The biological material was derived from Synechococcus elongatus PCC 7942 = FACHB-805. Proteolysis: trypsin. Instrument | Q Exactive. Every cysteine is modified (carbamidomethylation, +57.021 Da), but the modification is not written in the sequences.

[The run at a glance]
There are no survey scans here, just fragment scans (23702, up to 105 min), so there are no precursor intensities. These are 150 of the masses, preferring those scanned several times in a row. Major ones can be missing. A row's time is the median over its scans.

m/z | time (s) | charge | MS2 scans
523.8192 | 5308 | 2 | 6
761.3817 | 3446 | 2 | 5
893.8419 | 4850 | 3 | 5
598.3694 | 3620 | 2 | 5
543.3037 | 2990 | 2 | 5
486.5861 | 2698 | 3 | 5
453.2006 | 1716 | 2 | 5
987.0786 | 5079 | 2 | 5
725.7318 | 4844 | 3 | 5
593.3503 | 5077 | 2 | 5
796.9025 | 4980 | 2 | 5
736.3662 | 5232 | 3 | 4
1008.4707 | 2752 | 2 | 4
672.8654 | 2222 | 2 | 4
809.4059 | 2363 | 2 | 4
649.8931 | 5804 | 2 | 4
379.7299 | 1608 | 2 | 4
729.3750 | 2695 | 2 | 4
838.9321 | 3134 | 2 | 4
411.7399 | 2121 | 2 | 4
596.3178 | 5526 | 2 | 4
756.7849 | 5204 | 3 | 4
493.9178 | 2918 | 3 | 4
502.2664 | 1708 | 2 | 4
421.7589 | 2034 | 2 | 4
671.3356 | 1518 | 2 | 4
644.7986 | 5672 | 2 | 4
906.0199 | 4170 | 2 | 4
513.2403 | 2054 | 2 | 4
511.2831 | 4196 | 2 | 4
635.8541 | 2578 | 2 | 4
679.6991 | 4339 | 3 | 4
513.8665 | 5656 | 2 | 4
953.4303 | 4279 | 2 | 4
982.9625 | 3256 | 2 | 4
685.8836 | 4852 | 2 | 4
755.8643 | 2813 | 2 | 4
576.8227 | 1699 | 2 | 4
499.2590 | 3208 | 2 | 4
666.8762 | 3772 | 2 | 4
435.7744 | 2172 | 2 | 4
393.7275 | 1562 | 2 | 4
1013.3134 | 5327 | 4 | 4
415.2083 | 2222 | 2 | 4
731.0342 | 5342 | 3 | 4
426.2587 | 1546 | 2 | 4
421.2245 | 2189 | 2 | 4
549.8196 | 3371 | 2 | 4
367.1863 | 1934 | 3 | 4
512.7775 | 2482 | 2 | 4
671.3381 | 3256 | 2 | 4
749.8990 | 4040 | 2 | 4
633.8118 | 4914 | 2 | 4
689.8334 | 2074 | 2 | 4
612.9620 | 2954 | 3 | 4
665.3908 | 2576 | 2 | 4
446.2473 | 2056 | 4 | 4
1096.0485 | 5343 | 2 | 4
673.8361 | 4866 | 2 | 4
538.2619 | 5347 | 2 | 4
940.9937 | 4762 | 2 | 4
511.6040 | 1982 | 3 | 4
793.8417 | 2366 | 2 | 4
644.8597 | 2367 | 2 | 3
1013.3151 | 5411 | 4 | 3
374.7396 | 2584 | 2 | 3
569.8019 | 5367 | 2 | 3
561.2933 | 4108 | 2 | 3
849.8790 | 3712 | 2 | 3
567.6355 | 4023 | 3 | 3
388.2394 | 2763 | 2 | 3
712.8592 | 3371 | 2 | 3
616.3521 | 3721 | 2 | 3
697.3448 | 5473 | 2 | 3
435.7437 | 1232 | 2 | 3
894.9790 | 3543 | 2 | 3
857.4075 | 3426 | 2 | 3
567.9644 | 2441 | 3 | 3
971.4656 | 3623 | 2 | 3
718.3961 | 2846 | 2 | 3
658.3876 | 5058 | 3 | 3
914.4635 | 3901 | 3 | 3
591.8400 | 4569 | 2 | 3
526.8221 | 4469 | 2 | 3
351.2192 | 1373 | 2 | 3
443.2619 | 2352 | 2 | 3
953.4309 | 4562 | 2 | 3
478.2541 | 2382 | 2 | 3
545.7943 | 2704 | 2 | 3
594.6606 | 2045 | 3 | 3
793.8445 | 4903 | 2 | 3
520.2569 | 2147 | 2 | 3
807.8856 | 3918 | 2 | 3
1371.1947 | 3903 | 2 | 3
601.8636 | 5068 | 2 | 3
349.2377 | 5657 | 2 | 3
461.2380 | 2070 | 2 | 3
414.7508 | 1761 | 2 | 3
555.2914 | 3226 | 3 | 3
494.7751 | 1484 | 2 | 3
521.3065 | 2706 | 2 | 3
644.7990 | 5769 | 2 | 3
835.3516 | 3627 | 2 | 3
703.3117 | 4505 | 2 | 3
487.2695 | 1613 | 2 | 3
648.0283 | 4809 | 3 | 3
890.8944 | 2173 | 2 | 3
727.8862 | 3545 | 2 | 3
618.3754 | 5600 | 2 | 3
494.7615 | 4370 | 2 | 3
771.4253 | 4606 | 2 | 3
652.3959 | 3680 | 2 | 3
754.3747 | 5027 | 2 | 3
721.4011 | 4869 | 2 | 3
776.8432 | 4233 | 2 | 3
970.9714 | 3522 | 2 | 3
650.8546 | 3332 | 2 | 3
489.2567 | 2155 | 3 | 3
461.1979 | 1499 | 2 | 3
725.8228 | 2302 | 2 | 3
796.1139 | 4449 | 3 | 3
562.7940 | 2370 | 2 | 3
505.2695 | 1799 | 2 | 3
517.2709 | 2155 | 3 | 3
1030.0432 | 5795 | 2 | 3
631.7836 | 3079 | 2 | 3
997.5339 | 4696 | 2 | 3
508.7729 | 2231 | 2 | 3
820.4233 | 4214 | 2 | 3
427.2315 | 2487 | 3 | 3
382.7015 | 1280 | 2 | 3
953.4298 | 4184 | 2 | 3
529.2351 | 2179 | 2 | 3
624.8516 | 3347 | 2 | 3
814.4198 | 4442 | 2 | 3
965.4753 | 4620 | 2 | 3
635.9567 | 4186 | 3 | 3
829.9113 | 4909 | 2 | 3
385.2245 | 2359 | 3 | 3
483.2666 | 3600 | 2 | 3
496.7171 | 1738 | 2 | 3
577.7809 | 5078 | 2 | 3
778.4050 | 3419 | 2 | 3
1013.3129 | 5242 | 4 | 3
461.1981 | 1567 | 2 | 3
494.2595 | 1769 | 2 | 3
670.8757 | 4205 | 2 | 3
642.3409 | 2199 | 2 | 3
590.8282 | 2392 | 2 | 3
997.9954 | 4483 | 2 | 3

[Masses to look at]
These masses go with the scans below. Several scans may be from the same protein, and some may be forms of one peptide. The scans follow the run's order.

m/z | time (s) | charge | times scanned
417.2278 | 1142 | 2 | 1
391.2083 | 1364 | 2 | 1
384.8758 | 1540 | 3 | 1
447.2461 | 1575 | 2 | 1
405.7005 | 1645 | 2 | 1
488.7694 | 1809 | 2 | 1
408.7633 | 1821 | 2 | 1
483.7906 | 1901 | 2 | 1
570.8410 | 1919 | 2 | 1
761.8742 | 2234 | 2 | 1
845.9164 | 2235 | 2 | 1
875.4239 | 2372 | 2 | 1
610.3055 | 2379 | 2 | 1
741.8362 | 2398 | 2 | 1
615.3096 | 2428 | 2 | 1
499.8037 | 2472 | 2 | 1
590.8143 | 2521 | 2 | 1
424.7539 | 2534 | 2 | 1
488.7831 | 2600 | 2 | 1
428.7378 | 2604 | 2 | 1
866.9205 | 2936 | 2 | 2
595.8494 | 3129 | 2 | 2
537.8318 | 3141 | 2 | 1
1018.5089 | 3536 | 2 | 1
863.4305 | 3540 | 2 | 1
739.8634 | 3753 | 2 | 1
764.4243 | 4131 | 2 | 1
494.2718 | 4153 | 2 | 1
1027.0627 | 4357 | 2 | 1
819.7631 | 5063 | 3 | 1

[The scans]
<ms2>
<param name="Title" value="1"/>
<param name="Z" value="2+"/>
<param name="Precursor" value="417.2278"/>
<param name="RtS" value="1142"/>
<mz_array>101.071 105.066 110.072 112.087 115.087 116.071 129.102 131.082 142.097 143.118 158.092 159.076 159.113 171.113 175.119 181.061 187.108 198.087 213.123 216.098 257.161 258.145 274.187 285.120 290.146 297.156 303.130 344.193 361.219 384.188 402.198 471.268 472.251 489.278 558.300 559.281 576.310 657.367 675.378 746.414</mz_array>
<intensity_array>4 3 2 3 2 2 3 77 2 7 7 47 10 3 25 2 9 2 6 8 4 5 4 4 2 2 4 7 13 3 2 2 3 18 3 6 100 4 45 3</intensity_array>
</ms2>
Candidate: SAVSQSVR
Chance of being right: 0.99
Competing matches: none
Protein: Cyanobacterial aminoacyl-tRNA synthetase CAAD domain-containing protein (Synpcc7942_1832, Q31M57)
Matched peaks:
101.071  immonium Q
112.087  immonium R-NH3
131.082  a2
143.118  int AV-CO
158.092  y1-NH3
159.076  b2
159.113  int VS-CO
171.113  int AV
175.119  y1
187.108  int VS
198.087  int SQ-H2O
216.098  int SQ
257.161  y2-NH3
258.145  b3
274.187  y2
285.120  int SQS-H2O
303.130  int SQS
344.193  y3-NH3
361.219  y3
402.198  int VSQS
471.268  y4-H2O
472.251  y4-NH3
489.278  y4
558.300  y5-H2O
559.281  y5-NH3
576.310  y5
657.367  y6-H2O
675.378  y6
746.414  y7

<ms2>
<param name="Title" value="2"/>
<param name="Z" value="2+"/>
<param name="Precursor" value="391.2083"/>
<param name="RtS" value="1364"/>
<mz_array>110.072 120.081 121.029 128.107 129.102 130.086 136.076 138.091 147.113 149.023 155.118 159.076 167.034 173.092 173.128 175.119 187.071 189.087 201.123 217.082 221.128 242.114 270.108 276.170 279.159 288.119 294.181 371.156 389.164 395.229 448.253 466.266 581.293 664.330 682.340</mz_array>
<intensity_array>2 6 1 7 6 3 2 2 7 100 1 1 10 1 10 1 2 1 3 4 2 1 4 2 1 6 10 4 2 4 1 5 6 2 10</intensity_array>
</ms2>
Candidate: VTDATFK
Chance of being right: 0.99
Competing matches: none
Protein: Thioredoxin 1 (trxA, P12243)
Matched peaks:
120.081  immonium F
129.102  y1-H2O
130.086  y1-NH3
147.113  y1
173.128  a2
201.123  b2
270.108  int TDA-H2O
276.170  y2-H2O
288.119  int TDA
294.181  y2
389.164  int TDAT
395.229  y3
448.253  y4-H2O
466.266  y4
581.293  y5
664.330  y6-H2O
682.340  y6

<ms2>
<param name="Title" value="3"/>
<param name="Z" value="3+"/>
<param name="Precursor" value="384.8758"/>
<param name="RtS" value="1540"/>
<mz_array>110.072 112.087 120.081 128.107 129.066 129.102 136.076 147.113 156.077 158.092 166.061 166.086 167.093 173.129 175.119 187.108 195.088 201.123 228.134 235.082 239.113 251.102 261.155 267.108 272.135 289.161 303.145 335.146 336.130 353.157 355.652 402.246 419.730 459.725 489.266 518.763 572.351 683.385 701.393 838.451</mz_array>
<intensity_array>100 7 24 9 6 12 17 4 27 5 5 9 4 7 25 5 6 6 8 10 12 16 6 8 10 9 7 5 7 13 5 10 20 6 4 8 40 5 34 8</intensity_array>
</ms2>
Candidate: VTNHEGLINR
Chance of being right: 0.99
Competing matches: none
Protein: HTH-type transcriptional activator CmpR (cmpR, Q9F1R2)
Matched peaks:
110.072  immonium H
112.087  immonium R-NH3
158.092  y1-NH3
173.129  a2
175.119  y1
201.123  b2
228.134  int IN
239.113  int HE-CO
267.108  int HE
272.135  y2-NH3
289.161  y2
335.146  int TNH-H2O
353.157  int TNH
402.246  y3
419.730  y7++
518.763  y9-NH3++
572.351  y5
683.385  y6-H2O
701.393  y6
838.451  y7

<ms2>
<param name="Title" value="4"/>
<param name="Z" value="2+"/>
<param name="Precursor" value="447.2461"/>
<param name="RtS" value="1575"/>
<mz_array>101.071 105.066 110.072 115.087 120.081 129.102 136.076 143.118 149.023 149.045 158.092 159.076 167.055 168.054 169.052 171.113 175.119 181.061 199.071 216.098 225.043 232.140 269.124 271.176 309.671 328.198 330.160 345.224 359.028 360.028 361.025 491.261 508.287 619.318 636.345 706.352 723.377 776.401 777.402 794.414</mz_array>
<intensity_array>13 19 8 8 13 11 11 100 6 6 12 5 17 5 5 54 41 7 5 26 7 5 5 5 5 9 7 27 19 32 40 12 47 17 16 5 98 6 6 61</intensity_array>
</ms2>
Candidate: VASQYGIR
Chance of being right: 0.99
Competing matches: none
Protein: Thioredoxin 1 (trxA, P12243)
Matched peaks:
101.071  immonium Q
136.076  immonium Y
143.118  a2
158.092  y1-NH3
159.076  int AS
171.113  b2
175.119  y1
216.098  int SQ
271.176  y2-NH3
328.198  y3-NH3
345.224  y3
491.261  y4-NH3
508.287  y4
619.318  y5-NH3
636.345  y5
706.352  y6-NH3
723.377  y6
776.401  y7-H2O
794.414  y7

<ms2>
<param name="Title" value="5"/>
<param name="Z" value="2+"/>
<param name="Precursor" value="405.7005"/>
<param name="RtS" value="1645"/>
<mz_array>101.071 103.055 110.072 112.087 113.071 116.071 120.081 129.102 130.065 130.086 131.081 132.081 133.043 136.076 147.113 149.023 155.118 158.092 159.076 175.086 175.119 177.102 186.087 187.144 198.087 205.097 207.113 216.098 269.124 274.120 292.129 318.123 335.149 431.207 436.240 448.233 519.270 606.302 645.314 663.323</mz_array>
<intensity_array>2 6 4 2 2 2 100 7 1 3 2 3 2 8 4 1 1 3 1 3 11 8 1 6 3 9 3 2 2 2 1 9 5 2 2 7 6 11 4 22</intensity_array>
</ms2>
Candidate: FGSAICR
Chance of being right: 0.99
Competing matches: none
Protein: TrkA family potassium uptake protein (Synpcc7942_1081, Q31PA8)
Matched peaks:
112.087  immonium R-NH3
120.081  immonium F
131.081  int SA-CO
133.043  immonium C(cam)
158.092  y1-NH3
159.076  int SA
175.119  y1
177.102  a2
198.087  int GSA-H2O
205.097  b2
216.098  int GSA
274.120  b3-H2O
292.129  b3
318.123  y2-NH3
335.149  y2
431.207  y3-NH3
448.233  y3
519.270  y4
606.302  y5
645.314  y6-H2O
663.323  y6

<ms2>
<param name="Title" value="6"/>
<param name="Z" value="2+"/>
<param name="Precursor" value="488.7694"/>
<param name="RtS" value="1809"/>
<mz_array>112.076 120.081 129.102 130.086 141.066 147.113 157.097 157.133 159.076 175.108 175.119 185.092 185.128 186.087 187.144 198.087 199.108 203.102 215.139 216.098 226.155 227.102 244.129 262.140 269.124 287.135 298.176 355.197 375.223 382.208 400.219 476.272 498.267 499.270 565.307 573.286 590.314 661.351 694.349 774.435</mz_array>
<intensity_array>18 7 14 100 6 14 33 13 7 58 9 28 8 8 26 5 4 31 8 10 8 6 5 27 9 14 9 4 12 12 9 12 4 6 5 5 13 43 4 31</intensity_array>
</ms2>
Candidate: TTLANTLDK
Chance of being right: 0.99
Competing matches: none
Protein: Thioredoxin 1 (trxA, P12243)
Matched peaks:
129.102  y1-H2O
130.086  y1-NH3
147.113  y1
157.133  int LA-CO
175.108  a2
185.092  b2-H2O
185.128  int LA
186.087  int AN
187.144  int TL-CO
198.087  int NT-H2O
203.102  b2
215.139  int TL
216.098  int NT
244.129  y2-H2O
262.140  y2
269.124  int ANT-H2O
287.135  int ANT
298.176  b3-H2O
375.223  y3
400.219  int TLAN
476.272  y4
573.286  y5-NH3
590.314  y5
661.351  y6
774.435  y7

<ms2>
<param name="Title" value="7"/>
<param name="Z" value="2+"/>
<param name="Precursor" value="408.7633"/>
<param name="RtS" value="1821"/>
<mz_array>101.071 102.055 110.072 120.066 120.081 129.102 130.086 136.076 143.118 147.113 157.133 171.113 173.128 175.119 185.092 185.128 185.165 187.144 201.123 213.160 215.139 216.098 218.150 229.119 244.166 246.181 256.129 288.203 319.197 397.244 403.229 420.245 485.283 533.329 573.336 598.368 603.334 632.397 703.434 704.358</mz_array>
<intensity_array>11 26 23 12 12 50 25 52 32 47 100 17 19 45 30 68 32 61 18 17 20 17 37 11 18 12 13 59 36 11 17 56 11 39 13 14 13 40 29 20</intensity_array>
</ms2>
Candidate: LAVITTAK
Chance of being right: 0.99
Competing matches: none
Protein: HTH-type transcriptional activator CmpR (cmpR, Q9F1R2)
Matched peaks:
129.102  y1-H2O
130.086  y1-NH3
143.118  int AV-CO
147.113  y1
157.133  a2
171.113  int AV
185.128  b2
185.165  int VI-CO
187.144  int IT-CO
201.123  y2-NH3
213.160  int VI
215.139  int IT
218.150  y2
319.197  y3
420.245  y4
533.329  y5
632.397  y6
703.434  y7

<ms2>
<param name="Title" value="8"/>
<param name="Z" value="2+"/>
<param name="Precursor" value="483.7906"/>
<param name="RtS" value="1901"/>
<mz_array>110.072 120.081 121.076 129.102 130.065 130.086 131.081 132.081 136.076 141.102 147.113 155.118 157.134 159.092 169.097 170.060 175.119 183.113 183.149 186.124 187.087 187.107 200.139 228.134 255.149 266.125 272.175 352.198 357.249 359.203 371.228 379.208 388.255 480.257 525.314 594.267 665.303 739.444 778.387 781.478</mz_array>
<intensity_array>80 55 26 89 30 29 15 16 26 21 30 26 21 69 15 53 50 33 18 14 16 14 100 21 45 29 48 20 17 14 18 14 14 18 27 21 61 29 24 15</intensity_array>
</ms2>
Candidate: NLTLHQLK
Chance of being right: 0.95
Competing matches: none
Protein: HTH-type transcriptional activator CmpR (cmpR, Q9F1R2)
Matched peaks:
110.072  immonium H
129.102  y1-H2O
130.086  y1-NH3
147.113  y1
200.139  a2
228.134  b2
352.198  int TLH
371.228  y3-NH3
379.208  int LHQ
388.255  y3
480.257  int TLHQ
525.314  y4
739.444  y6

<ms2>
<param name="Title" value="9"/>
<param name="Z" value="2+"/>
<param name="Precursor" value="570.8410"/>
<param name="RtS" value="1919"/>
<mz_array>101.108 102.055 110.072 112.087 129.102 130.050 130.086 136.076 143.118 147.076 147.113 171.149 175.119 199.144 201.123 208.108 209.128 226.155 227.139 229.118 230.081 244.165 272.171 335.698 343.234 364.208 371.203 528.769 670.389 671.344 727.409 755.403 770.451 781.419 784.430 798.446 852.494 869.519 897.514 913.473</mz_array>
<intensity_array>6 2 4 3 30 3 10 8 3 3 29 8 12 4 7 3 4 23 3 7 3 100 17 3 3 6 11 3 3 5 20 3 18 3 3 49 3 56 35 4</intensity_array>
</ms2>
Candidate: RVDTVVGAVPK
Chance of being right: 0.99
Competing matches: none
Protein: Thioredoxin 1 (trxA, P12243)
Matched peaks:
101.108  immonium K
112.087  immonium R-NH3
129.102  y1-H2O
130.086  y1-NH3
147.113  y1
171.149  int VV-CO
199.144  int VV
201.123  int TV
226.155  y2-H2O
227.139  y2-NH3
244.165  y2
335.698  b6++
343.234  y3
364.208  b7++
371.203  b3
670.389  b6
727.409  b7
770.451  a8
781.419  b8-NH3
798.446  b8
869.519  a9
897.514  b9

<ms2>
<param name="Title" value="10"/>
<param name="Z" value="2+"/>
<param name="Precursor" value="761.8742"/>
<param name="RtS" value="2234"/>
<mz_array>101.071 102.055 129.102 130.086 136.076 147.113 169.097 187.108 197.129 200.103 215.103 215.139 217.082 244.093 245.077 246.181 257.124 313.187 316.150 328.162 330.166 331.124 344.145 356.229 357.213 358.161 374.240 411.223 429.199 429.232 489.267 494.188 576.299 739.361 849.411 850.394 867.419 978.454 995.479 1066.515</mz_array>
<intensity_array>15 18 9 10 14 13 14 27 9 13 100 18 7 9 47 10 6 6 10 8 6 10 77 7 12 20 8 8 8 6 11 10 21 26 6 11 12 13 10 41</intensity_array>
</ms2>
Candidate: VDEIAQQYSDQVK
Chance of being right: 0.99
Competing matches: none
Protein: Thioredoxin 1 (trxA, P12243)
Matched peaks:
101.071  immonium Q
102.055  immonium E
129.102  y1-H2O
130.086  y1-NH3
136.076  immonium Y
147.113  y1
187.108  a2
200.103  int AQ
215.103  b2
217.082  int DE-CO
244.093  int DQ
245.077  int DE
246.181  y2
257.124  int QQ
313.187  int IAQ
316.150  a3
328.162  int AQQ
331.124  int SDQ
344.145  b3
356.229  y3-H2O
357.213  y3-NH3
358.161  int DEI
374.240  y3
429.199  int DEIA
489.267  y4
494.188  int QYSD
576.299  y5
739.361  y6
849.411  y7-H2O
850.394  y7-NH3
867.419  y7
978.454  y8-NH3
995.479  y8
1066.515  y9

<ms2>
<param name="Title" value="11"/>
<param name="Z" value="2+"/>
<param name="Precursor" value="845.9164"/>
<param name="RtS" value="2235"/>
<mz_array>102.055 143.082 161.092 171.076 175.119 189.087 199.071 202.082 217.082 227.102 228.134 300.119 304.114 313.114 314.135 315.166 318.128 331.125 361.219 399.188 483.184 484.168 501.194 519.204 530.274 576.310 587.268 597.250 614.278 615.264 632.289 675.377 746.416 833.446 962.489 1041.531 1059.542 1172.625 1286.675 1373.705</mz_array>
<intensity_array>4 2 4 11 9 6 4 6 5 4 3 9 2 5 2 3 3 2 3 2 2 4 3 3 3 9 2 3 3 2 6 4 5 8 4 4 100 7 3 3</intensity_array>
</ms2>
Relative to scan 1, the neutral mass is about 857.38 Da heavier. The peaks in common include that scan's y1, y3, y5, y6 and y7.
Candidate: TSESNLPESAVSQSVR
Chance of being right: 0.99
Competing matches: none
Protein: Cyanobacterial aminoacyl-tRNA synthetase CAAD domain-containing protein (Synpcc7942_1832, Q31M57)
Matched peaks:
102.055  immonium E
161.092  a2
171.076  b2-H2O
175.119  y1
189.087  b2
199.071  int SE-H2O
202.082  int SN
217.082  int SE
227.102  int PE
228.134  int NL
300.119  b3-H2O
304.114  int SES
313.114  int ESN-H2O
314.135  int PES
315.166  int SNL
318.128  b3
331.125  int ESN
361.219  y3
501.194  b5-H2O
519.204  b5
530.274  y10++
576.310  y5
614.278  b6-H2O
615.264  b6-NH3
632.289  b6
675.377  y6
746.416  y7
833.446  y8
962.489  y9
1041.531  y10-H2O
1059.542  y10
1172.625  y11
1286.675  y12
1373.705  y13

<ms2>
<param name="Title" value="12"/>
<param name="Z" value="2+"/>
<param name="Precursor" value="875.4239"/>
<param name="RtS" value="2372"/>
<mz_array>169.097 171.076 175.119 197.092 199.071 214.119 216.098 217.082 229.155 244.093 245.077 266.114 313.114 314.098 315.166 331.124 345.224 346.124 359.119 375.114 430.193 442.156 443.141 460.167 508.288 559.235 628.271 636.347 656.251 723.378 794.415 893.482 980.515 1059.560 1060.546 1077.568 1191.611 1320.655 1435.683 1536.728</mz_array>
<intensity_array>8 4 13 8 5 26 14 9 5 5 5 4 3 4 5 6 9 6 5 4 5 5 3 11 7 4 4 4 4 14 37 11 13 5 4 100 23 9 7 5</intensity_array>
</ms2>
Relative to scan 4, the neutral mass is about 856.36 Da heavier. Recurring here: scan 4's y1, y3, y4, y5, y6 and y7.
Candidate: VNTDENPSVASQYGIR
Chance of being right: 0.99
Competing matches: none
Protein: Thioredoxin 1 (trxA, P12243)
Matched peaks:
175.119  y1
197.092  b2-NH3
199.071  int TD-H2O
214.119  b2
216.098  int NT
217.082  int TD
244.093  int EN
245.077  int DE
313.114  int NTD-H2O
315.166  b3
331.124  int NTD
345.224  y3
346.124  int TDE
359.119  int DEN
430.193  b4
460.167  int NTDE
508.288  y4
559.235  b5
636.347  y5
656.251  b6-NH3
723.378  y6
794.415  y7
893.482  y8
980.515  y9
1059.560  y10-H2O
1060.546  y10-NH3
1077.568  y10
1191.611  y11
1320.655  y12
1435.683  y13
1536.728  y14

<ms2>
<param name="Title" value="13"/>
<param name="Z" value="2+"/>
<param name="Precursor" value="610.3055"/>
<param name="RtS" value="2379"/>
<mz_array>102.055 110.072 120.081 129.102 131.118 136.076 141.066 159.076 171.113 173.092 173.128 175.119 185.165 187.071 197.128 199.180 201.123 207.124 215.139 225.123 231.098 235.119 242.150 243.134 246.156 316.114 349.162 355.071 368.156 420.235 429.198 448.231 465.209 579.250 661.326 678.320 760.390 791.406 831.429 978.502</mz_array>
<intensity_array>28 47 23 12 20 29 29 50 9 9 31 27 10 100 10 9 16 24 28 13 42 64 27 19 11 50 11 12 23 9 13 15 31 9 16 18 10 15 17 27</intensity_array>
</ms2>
Candidate: GEELIVNPHPD
Chance of being right: 0.90
Competing matches: none
Protein: TrkA family potassium uptake protein (Synpcc7942_1081, Q31PA8)
Matched peaks:
102.055  immonium E
110.072  immonium H
159.076  a2
187.071  b2
207.124  int PH-CO
215.139  int EL-CO
225.123  int EL-H2O
231.098  y2
235.119  int PH
243.134  int EL
316.114  b3
349.162  int NPH
368.156  y3
429.198  b4
448.231  int VNPH
465.209  y4
579.250  y5
678.320  y6
791.406  y7

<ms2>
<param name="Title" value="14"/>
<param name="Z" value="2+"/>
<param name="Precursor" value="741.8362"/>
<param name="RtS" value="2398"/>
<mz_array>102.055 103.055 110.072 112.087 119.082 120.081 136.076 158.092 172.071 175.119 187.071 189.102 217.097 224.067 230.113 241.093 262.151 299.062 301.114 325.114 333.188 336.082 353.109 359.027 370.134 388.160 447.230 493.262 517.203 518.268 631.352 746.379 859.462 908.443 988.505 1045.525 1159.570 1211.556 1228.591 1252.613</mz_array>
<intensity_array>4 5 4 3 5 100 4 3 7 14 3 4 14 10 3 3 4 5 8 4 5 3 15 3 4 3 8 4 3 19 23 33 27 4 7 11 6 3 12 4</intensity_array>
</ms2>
Candidate: not identified

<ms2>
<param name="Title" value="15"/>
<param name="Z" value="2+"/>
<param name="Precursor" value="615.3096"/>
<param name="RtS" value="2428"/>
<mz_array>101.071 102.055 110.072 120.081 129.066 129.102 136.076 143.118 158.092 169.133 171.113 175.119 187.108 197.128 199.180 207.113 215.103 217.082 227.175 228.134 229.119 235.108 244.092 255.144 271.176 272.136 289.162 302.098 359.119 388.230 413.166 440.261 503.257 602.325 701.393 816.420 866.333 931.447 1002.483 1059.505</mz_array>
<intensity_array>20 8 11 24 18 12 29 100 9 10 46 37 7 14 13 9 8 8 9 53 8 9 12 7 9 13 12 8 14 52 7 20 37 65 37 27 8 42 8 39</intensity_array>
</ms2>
Candidate: GLGADDVVDVNR
Chance of being right: 0.99
Competing matches: none
Protein: Zinc-binding oxidoreductase (Synpcc7942_B2642, Q31JT6)
Matched peaks:
101.071  int GA-CO
129.066  int GA
143.118  a2
158.092  y1-NH3
171.113  b2
175.119  y1
187.108  int DV-CO
215.103  int DV
228.134  b3
244.092  int GAD
272.136  y2-NH3
289.162  y2
302.098  int ADD
359.119  int GADD
388.230  y3
503.257  y4
602.325  y5
701.393  y6
816.420  y7
931.447  y8
1002.483  y9
1059.505  y10

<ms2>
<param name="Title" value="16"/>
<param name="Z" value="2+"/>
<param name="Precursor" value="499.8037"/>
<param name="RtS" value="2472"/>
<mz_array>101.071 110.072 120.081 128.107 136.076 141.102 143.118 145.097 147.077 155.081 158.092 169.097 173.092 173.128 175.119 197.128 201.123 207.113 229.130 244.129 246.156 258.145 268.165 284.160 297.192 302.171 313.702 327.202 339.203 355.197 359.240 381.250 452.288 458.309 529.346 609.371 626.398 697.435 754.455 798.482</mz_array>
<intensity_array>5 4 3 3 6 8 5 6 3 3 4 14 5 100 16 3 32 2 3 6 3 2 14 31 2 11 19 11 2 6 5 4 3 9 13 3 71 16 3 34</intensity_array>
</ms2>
Candidate: SLTAPAVLAR
Chance of being right: 0.99
Competing matches: none
Protein: TrkA family potassium uptake protein (Synpcc7942_1081, Q31PA8)
Matched peaks:
141.102  int AP-CO
145.097  int TA-CO
155.081  int TA-H2O
158.092  y1-NH3
169.097  int AP
173.092  int TA
173.128  a2
175.119  y1
201.123  b2
229.130  y2-NH3
246.156  y2
268.165  int PAV
284.160  b3-H2O
302.171  b3
313.702  y6++
339.203  int APAV
355.197  b4-H2O
359.240  y3
381.250  int PAVL
452.288  int PAVLA
458.309  y4
529.346  y5
609.371  y6-NH3
626.398  y6
697.435  y7
798.482  y8

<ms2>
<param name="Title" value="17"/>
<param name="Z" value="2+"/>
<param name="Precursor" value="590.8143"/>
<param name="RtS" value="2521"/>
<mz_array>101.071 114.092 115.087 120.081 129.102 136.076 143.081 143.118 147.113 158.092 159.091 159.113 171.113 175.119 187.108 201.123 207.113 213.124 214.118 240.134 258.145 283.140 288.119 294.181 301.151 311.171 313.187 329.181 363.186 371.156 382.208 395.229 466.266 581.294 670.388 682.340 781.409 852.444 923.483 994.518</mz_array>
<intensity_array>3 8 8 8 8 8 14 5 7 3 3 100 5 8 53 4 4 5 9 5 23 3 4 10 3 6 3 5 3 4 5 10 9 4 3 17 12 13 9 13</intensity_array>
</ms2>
Against scan 2, this peptide measures about 399.21 Da heavier. Shared peaks include scan 2's y1, y2, y3, y4, y5 and y6.
Candidate: SVAAAVTDATFK
Chance of being right: 0.99
Competing matches: none
Protein: Thioredoxin 1 (trxA, P12243)
Matched peaks:
115.087  int AA-CO
120.081  immonium F
129.102  y1-H2O
143.081  int AA
143.118  int VA-CO
147.113  y1
159.113  a2
171.113  int VA
187.108  b2
201.123  int VT
214.118  int AAA
240.134  b3-H2O
258.145  b3
288.119  int TDA
294.181  y2
311.171  b4-H2O
313.187  int VAAA
329.181  b4
382.208  b5-H2O
395.229  y3
466.266  y4
581.294  y5
682.340  y6
781.409  y7
852.444  y8
923.483  y9
994.518  y10

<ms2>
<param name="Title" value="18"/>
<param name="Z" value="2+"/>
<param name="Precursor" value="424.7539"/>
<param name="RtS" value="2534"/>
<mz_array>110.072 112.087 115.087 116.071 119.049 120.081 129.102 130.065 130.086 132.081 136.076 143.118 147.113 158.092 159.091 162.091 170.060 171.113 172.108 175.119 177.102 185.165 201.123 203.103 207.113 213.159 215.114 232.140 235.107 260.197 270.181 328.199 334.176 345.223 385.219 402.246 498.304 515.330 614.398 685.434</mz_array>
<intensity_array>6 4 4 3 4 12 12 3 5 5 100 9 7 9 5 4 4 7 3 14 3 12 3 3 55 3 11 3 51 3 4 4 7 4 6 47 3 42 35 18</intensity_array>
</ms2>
Candidate: YAVIGLGR
Chance of being right: 0.99
Competing matches: none
Protein: TrkA family potassium uptake protein (Synpcc7942_1081, Q31PA8)
Matched peaks:
112.087  immonium R-NH3
136.076  immonium Y
143.118  int AV-CO
158.092  y1-NH3
171.113  int AV
175.119  y1
185.165  int VI-CO
207.113  a2
213.159  int VI
215.114  y2-NH3
232.140  y2
235.107  b2
270.181  int VIG
328.199  y3-NH3
334.176  b3
345.223  y3
385.219  y4-NH3
402.246  y4
498.304  y5-NH3
515.330  y5
614.398  y6
685.434  y7

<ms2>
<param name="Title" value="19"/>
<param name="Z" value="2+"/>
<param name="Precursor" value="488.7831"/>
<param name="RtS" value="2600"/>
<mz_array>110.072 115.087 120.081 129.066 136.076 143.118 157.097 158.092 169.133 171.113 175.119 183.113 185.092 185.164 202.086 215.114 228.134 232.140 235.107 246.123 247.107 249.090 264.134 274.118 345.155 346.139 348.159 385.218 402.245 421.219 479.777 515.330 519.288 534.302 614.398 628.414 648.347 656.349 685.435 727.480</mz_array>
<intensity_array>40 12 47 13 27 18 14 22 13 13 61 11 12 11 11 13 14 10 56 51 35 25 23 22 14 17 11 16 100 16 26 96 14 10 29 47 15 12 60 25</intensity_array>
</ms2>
Relative to scan 18, this peptide measures about 128.06 Da heavier. The peaks in common include that scan's y1, y2, y4, y5, y6 and y7.
Candidate: QYAVIGLGR
Chance of being right: 0.99
Competing matches: none
Protein: TrkA family potassium uptake protein (Synpcc7942_1081, Q31PA8)
Matched peaks:
136.076  immonium Y
143.118  int AV-CO
158.092  y1-NH3
171.113  int AV
175.119  y1
215.114  y2-NH3
228.134  int GLG
232.140  y2
235.107  int YA
264.134  a2
274.118  b2-H2O
345.155  b3-H2O
346.139  b3-NH3
385.218  y4-NH3
402.245  y4
479.777  parent-H2O++
515.330  y5
614.398  y6
685.435  y7

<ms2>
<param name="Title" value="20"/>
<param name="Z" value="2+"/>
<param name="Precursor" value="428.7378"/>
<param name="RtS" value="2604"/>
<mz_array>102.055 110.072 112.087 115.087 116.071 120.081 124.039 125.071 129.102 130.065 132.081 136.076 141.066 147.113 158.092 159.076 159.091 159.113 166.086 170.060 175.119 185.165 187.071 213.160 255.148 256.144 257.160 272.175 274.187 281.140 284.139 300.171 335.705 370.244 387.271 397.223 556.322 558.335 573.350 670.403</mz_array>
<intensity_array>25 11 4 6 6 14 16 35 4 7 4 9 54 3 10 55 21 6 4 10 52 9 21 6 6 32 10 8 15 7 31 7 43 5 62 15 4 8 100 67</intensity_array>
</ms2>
Candidate: GEPWLVR
Chance of being right: 0.99
Competing matches: none
Protein: Zinc-binding oxidoreductase (Synpcc7942_B2642, Q31JT6)
Matched peaks:
102.055  immonium E
112.087  immonium R-NH3
158.092  y1-NH3
159.076  a2
159.091  immonium W
175.119  y1
185.165  int LV-CO
187.071  b2
213.160  int LV
256.144  int PW-CO
257.160  y2-NH3
272.175  int WL-CO
274.187  y2
284.139  int PW
300.171  int WL
335.705  y5++
370.244  y3-NH3
387.271  y3
397.223  int PWL
556.322  y4-NH3
573.350  y4
670.403  y5

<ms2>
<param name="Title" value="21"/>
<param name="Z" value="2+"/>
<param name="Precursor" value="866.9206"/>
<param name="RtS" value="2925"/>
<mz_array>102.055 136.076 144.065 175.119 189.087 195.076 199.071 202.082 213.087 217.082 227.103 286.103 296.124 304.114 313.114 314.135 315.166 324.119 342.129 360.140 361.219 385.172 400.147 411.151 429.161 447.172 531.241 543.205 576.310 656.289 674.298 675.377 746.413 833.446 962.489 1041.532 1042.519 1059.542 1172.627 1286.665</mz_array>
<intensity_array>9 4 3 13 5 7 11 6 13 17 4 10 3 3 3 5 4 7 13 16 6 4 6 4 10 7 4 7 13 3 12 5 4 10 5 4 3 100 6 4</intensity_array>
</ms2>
Compared with scan 11, this peptide measures about 42.01 Da heavier. Recurring here: that scan's y5, y6, y7, y8, y9, y10, y11 and y12. Moved by the same mass: that scan's b3 to 360.140, b6 to 674.298.
Candidate: [Acetyl]-TSESNLPESAVSQSVR
Chance of being right: 0.99
Competing matches: none
Protein: Cyanobacterial aminoacyl-tRNA synthetase CAAD domain-containing protein (Synpcc7942_1832, Q31M57)
Matched peaks:
102.055  immonium E
144.065  b1
175.119  y1
189.087  int SE-CO
199.071  int SE-H2O
202.082  int SN
213.087  b2-H2O
217.082  int SE
227.103  int PE
286.103  int SES-H2O
296.124  int PES-H2O
304.114  int SES
314.135  int PES
315.166  int SNL
342.129  b3-H2O
360.140  b3
361.219  y3
385.172  int PESA
429.161  b4-H2O
447.172  b4
543.205  b5-H2O
576.310  y5
656.289  b6-H2O
674.298  b6
675.377  y6
746.413  y7
833.446  y8
962.489  y9
1041.532  y10-H2O
1042.519  y10-NH3
1059.542  y10
1172.627  y11
1286.665  y12

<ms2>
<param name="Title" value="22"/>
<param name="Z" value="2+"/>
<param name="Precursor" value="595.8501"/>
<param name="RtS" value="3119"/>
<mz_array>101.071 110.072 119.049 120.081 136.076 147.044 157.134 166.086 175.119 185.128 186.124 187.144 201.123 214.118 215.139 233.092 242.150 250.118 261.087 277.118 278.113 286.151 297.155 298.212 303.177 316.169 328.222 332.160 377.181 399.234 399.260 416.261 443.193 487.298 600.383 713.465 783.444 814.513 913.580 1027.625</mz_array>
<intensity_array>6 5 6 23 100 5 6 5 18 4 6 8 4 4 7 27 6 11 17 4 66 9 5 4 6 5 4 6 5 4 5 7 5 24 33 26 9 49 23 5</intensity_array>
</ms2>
Candidate: YNVTLLAIQR
Chance of being right: 0.99
Competing matches: none
Protein: TrkA family potassium uptake protein (Synpcc7942_1081, Q31PA8)
Matched peaks:
101.071  immonium Q
136.076  immonium Y
157.134  int LA-CO
175.119  y1
185.128  int LA
186.124  int NV-CO
187.144  int TL-CO
201.123  int VT
214.118  int NV
215.139  int TL
242.150  int IQ
250.118  a2
261.087  b2-NH3
278.113  b2
286.151  y2-NH3
298.212  int LLA
303.177  y2
328.222  int TLL
377.181  b3
399.234  y3-NH3
399.260  int TLLA
416.261  y3
487.298  y4
600.383  y5
713.465  y6
814.513  y7
913.580  y8
1027.625  y9

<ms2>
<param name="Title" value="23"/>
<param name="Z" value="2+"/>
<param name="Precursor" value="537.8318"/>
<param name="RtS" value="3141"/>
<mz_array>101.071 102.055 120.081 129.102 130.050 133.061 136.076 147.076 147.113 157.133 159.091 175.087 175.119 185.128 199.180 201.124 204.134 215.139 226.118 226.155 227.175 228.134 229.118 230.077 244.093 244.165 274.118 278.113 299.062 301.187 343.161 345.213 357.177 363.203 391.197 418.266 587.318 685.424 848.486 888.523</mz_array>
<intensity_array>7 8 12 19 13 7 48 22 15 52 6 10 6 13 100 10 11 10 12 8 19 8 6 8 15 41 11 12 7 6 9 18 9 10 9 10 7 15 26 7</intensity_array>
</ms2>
Candidate: LIYGGLLTPK
Chance of being right: 0.90
Competing matches: none
Protein: Zinc-binding oxidoreductase (Synpcc7942_B2642, Q31JT6)
Matched peaks:
129.102  y1-H2O
136.076  immonium Y
147.113  y1
199.180  a2
215.139  int LT
226.155  y2-H2O
227.175  b2
228.134  int GGL
244.165  y2
278.113  int YGG
345.213  y3
391.197  int IYGG
685.424  y7
848.486  y8

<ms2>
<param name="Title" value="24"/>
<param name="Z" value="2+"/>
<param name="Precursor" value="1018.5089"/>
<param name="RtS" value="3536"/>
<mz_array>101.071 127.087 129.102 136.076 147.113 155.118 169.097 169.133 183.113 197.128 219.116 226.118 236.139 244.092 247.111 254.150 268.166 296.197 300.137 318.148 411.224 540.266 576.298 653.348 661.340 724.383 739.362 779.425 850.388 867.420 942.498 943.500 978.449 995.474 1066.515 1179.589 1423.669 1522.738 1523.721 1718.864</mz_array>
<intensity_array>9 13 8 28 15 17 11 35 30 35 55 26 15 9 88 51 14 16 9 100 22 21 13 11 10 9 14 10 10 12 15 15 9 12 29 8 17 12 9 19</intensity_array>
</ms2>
Relative to scan 10, the neutral mass is about 513.27 Da heavier. Recurring here: that scan's y1, y5, y6, y7, y8 and y9.
Candidate: M[Oxidation]VAPVVDEIAQQYSDQVK
Chance of being right: 0.99
Competing matches: none
Protein: Thioredoxin 1 (trxA, P12243)
Matched peaks:
101.071  immonium Q
129.102  y1-H2O
136.076  immonium Y
147.113  y1
169.097  int AP
169.133  int PV-CO
183.113  b2-CH4SO
197.128  int PV
219.116  a2
244.092  int DQ
247.111  b2
254.150  b3-CH4SO
268.166  int VAP
296.197  int PVV
300.137  b3-H2O
318.148  b3
411.224  int PVVD
540.266  int PVVDE
576.298  y5
653.348  int PVVDEI
739.362  y6
850.388  y7-NH3
867.420  y7
978.449  y8-NH3
995.474  y8
1066.515  y9
1179.589  y10
1423.669  y12
1522.738  y13
1718.864  y15

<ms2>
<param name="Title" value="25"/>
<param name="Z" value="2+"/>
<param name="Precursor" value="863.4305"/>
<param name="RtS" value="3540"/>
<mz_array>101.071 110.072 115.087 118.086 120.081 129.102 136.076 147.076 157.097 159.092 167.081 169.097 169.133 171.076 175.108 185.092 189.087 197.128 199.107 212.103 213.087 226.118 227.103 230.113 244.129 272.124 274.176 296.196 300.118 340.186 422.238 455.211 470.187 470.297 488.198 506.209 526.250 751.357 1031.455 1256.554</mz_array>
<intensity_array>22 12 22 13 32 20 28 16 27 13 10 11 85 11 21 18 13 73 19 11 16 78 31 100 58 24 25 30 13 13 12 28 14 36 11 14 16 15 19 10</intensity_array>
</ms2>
Candidate: STTTDPELDAPQPVVGV
Chance of being right: 0.90
Competing matches: none
Protein: HTH-type transcriptional activator CmpR (cmpR, Q9F1R2)
Matched peaks:
101.071  immonium Q
118.086  y1
157.097  y2-H2O
171.076  b2-H2O
175.108  y2
189.087  b2
272.124  b3-H2O
274.176  y3
470.297  y5
488.198  b5-H2O
506.209  b5
1031.455  b10
1256.554  b12

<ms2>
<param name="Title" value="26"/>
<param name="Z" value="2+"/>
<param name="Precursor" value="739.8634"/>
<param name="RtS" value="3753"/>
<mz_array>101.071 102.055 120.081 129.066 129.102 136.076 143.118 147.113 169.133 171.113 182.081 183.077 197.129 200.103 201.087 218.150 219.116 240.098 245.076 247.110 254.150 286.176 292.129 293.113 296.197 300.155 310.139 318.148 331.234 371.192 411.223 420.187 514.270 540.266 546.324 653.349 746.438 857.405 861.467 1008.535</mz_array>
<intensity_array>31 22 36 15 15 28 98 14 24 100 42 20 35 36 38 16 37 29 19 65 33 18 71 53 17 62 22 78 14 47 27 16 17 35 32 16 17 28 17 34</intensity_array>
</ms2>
Candidate: M[Oxidation]VAPVVDEIAQQY
Chance of being right: 0.99
Competing matches: none
Protein: Thioredoxin 1 (trxA, P12243)
Matched peaks:
101.071  immonium Q
102.055  immonium E
136.076  immonium Y
182.081  y1
219.116  a2
247.110  b2
254.150  b3-CH4SO
292.129  y2-H2O
293.113  y2-NH3
296.197  int PVV
310.139  y2
318.148  b3
411.223  int PVVD
420.187  y3-H2O
514.270  b5
540.266  int PVVDE
653.349  int PVVDEI
857.405  b8

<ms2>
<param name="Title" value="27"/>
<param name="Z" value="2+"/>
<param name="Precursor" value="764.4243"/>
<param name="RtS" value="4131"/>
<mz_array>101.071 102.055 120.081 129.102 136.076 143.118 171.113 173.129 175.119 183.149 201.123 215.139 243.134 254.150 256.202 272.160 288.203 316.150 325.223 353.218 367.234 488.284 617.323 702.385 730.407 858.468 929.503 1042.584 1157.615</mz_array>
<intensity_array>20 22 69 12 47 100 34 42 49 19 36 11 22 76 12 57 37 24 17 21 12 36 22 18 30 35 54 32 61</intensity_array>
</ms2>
Candidate: GLTVDLAQLEAEIR
Chance of being right: 0.99
Competing matches: none
Protein: Bifunctional pantoate ligase/cytidylate kinase (panC/cmk, Q31P38)
Matched peaks:
101.071  immonium Q
102.055  immonium E
143.118  a2
171.113  b2
173.129  int TV-CO
175.119  y1
201.123  int TV
215.139  int LT
243.134  int LE
254.150  b3-H2O
272.160  b3
288.203  y2
316.150  int TVD
353.218  b4-H2O
488.284  y4
617.323  y5
730.407  y6
858.468  y7
929.503  y8
1042.584  y9
1157.615  y10

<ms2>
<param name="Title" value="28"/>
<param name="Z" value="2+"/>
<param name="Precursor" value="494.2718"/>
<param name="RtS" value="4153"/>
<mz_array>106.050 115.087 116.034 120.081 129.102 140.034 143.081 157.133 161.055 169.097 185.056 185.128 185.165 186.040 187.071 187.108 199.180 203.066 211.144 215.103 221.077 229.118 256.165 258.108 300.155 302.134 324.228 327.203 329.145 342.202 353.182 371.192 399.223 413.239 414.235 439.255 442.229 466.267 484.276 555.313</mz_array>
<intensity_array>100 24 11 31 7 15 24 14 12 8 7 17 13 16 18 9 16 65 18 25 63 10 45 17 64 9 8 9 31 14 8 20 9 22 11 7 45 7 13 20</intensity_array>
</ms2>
Candidate: unknown

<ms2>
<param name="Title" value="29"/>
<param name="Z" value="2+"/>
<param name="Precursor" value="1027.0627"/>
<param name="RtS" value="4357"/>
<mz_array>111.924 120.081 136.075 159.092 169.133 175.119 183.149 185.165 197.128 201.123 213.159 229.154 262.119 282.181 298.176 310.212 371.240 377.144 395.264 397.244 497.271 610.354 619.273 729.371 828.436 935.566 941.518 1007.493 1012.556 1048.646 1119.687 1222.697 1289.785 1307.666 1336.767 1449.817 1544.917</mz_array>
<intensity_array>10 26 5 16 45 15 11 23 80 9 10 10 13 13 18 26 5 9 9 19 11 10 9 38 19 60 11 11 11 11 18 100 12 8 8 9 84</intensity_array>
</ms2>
Candidate: LVEDFNLPIAIVPCPTVR
Chance of being right: 0.90
Competing matches: none
Protein: Bifunctional pantoate ligase/cytidylate kinase (panC/cmk, Q31P38)
Matched peaks:
120.081  immonium F
175.119  y1
185.165  a2
213.159  b2
282.181  int PIA
298.176  int PTV
310.212  int IVP
377.144  int DFN
395.264  int LPIA
729.371  y6
828.436  y7
941.518  y8
1012.556  y9
1222.697  y11
1449.817  y13

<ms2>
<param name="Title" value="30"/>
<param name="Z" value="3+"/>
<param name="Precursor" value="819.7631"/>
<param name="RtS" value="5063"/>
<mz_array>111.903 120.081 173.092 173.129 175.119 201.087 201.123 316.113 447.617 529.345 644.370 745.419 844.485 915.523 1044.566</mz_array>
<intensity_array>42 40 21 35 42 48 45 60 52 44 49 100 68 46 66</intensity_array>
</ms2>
Candidate: AEDAVEVLTDGLSIEAVTDQIIR
Chance of being right: 0.90
Competing matches: none
Protein: Bifunctional pantoate ligase/cytidylate kinase (panC/cmk, Q31P38)
Matched peaks:
173.092  a2
173.129  int LS-CO
175.119  y1
201.087  b2
201.123  int LS
316.113  b3
529.345  y4
644.370  y5
745.419  y6
844.485  y7
915.523  y8
1044.566  y9

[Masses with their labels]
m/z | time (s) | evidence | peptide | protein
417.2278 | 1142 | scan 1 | SAVSQSVR | Cyanobacterial aminoacyl-tRNA synthetase CAAD domain-containing protein (Q31M57)
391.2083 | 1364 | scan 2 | VTDATFK | trxA
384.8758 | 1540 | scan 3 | VTNHEGLINR | cmpR
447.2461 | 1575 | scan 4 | VASQYGIR | trxA
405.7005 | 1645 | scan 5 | FGSAICR | TrkA family potassium uptake protein (Q31PA8)
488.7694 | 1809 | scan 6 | TTLANTLDK | trxA
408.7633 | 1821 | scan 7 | LAVITTAK | cmpR
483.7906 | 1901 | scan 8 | NLTLHQLK | cmpR
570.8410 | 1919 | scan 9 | RVDTVVGAVPK | trxA
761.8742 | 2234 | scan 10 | VDEIAQQYSDQVK | trxA
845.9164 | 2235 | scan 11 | TSESNLPESAVSQSVR | Cyanobacterial aminoacyl-tRNA synthetase CAAD domain-containing protein (Q31M57)
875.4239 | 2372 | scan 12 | VNTDENPSVASQYGIR | trxA
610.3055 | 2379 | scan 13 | GEELIVNPHPD | TrkA family potassium uptake protein (Q31PA8)
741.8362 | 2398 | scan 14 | not assigned | -
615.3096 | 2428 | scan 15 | GLGADDVVDVNR | Zinc-binding oxidoreductase (Q31JT6)
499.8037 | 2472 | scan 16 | SLTAPAVLAR | TrkA family potassium uptake protein (Q31PA8)
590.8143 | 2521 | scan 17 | SVAAAVTDATFK | trxA
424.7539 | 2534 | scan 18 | YAVIGLGR | TrkA family potassium uptake protein (Q31PA8)
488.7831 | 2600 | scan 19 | QYAVIGLGR | TrkA family potassium uptake protein (Q31PA8)
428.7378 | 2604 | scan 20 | GEPWLVR | Zinc-binding oxidoreductase (Q31JT6)
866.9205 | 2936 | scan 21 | [Acetyl]-TSESNLPESAVSQSVR | Cyanobacterial aminoacyl-tRNA synthetase CAAD domain-containing protein (Q31M57)
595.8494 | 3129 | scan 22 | YNVTLLAIQR | TrkA family potassium uptake protein (Q31PA8)
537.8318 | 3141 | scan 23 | LIYGGLLTPK | Zinc-binding oxidoreductase (Q31JT6)
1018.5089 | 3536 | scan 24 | M[Oxidation]VAPVVDEIAQQYSDQVK | trxA
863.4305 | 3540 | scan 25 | STTTDPELDAPQPVVGV | cmpR
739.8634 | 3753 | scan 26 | M[Oxidation]VAPVVDEIAQQY | trxA
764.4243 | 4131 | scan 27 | GLTVDLAQLEAEIR | panC/cmk
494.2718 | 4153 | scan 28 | not assigned | -
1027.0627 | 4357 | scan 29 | LVEDFNLPIAIVPCPTVR | panC/cmk
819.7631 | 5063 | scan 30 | AEDAVEVLTDGLSIEAVTDQIIR | panC/cmk

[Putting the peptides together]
- Scans 1, 11 and 21: 2 peptides of Cyanobacterial aminoacyl-tRNA synthetase CAAD domain-containing protein (Synpcc7942_1832, Q31M57). These scans cover residues 2-17 of its 149 residues.
- Scans 2, 4, 6, 9, 10, 12, 17, 24 and 26: 9 peptides of Thioredoxin 1 (trxA, P12243). These scans cover residues 2-13, 37-54, 58-73 and 86-105 of its 107 residues.
- Scans 3, 7, 8 and 25: 4 peptides of HTH-type transcriptional activator CmpR (cmpR, Q9F1R2). These scans cover residues 3-10, 98-105, 128-137 and 307-323 of its 323 residues.
- Scans 5, 13, 16, 18, 19 and 22: 6 peptides of TrkA family potassium uptake protein (Synpcc7942_1081, Q31PA8). These scans cover residues 20-35, 149-158 and 190-210 of its 233 residues.
- Scans 15, 20 and 23: 3 peptides of Zinc-binding oxidoreductase (Synpcc7942_B2642, Q31JT6). These scans cover residues 55-71 and 198-209 of its 330 residues.
- Scans 27, 29 and 30: 3 peptides of Bifunctional pantoate ligase/cytidylate kinase (panC/cmk, Q31P38). These scans cover residues 160-177, 449-462 and 479-501 of its 527 residues.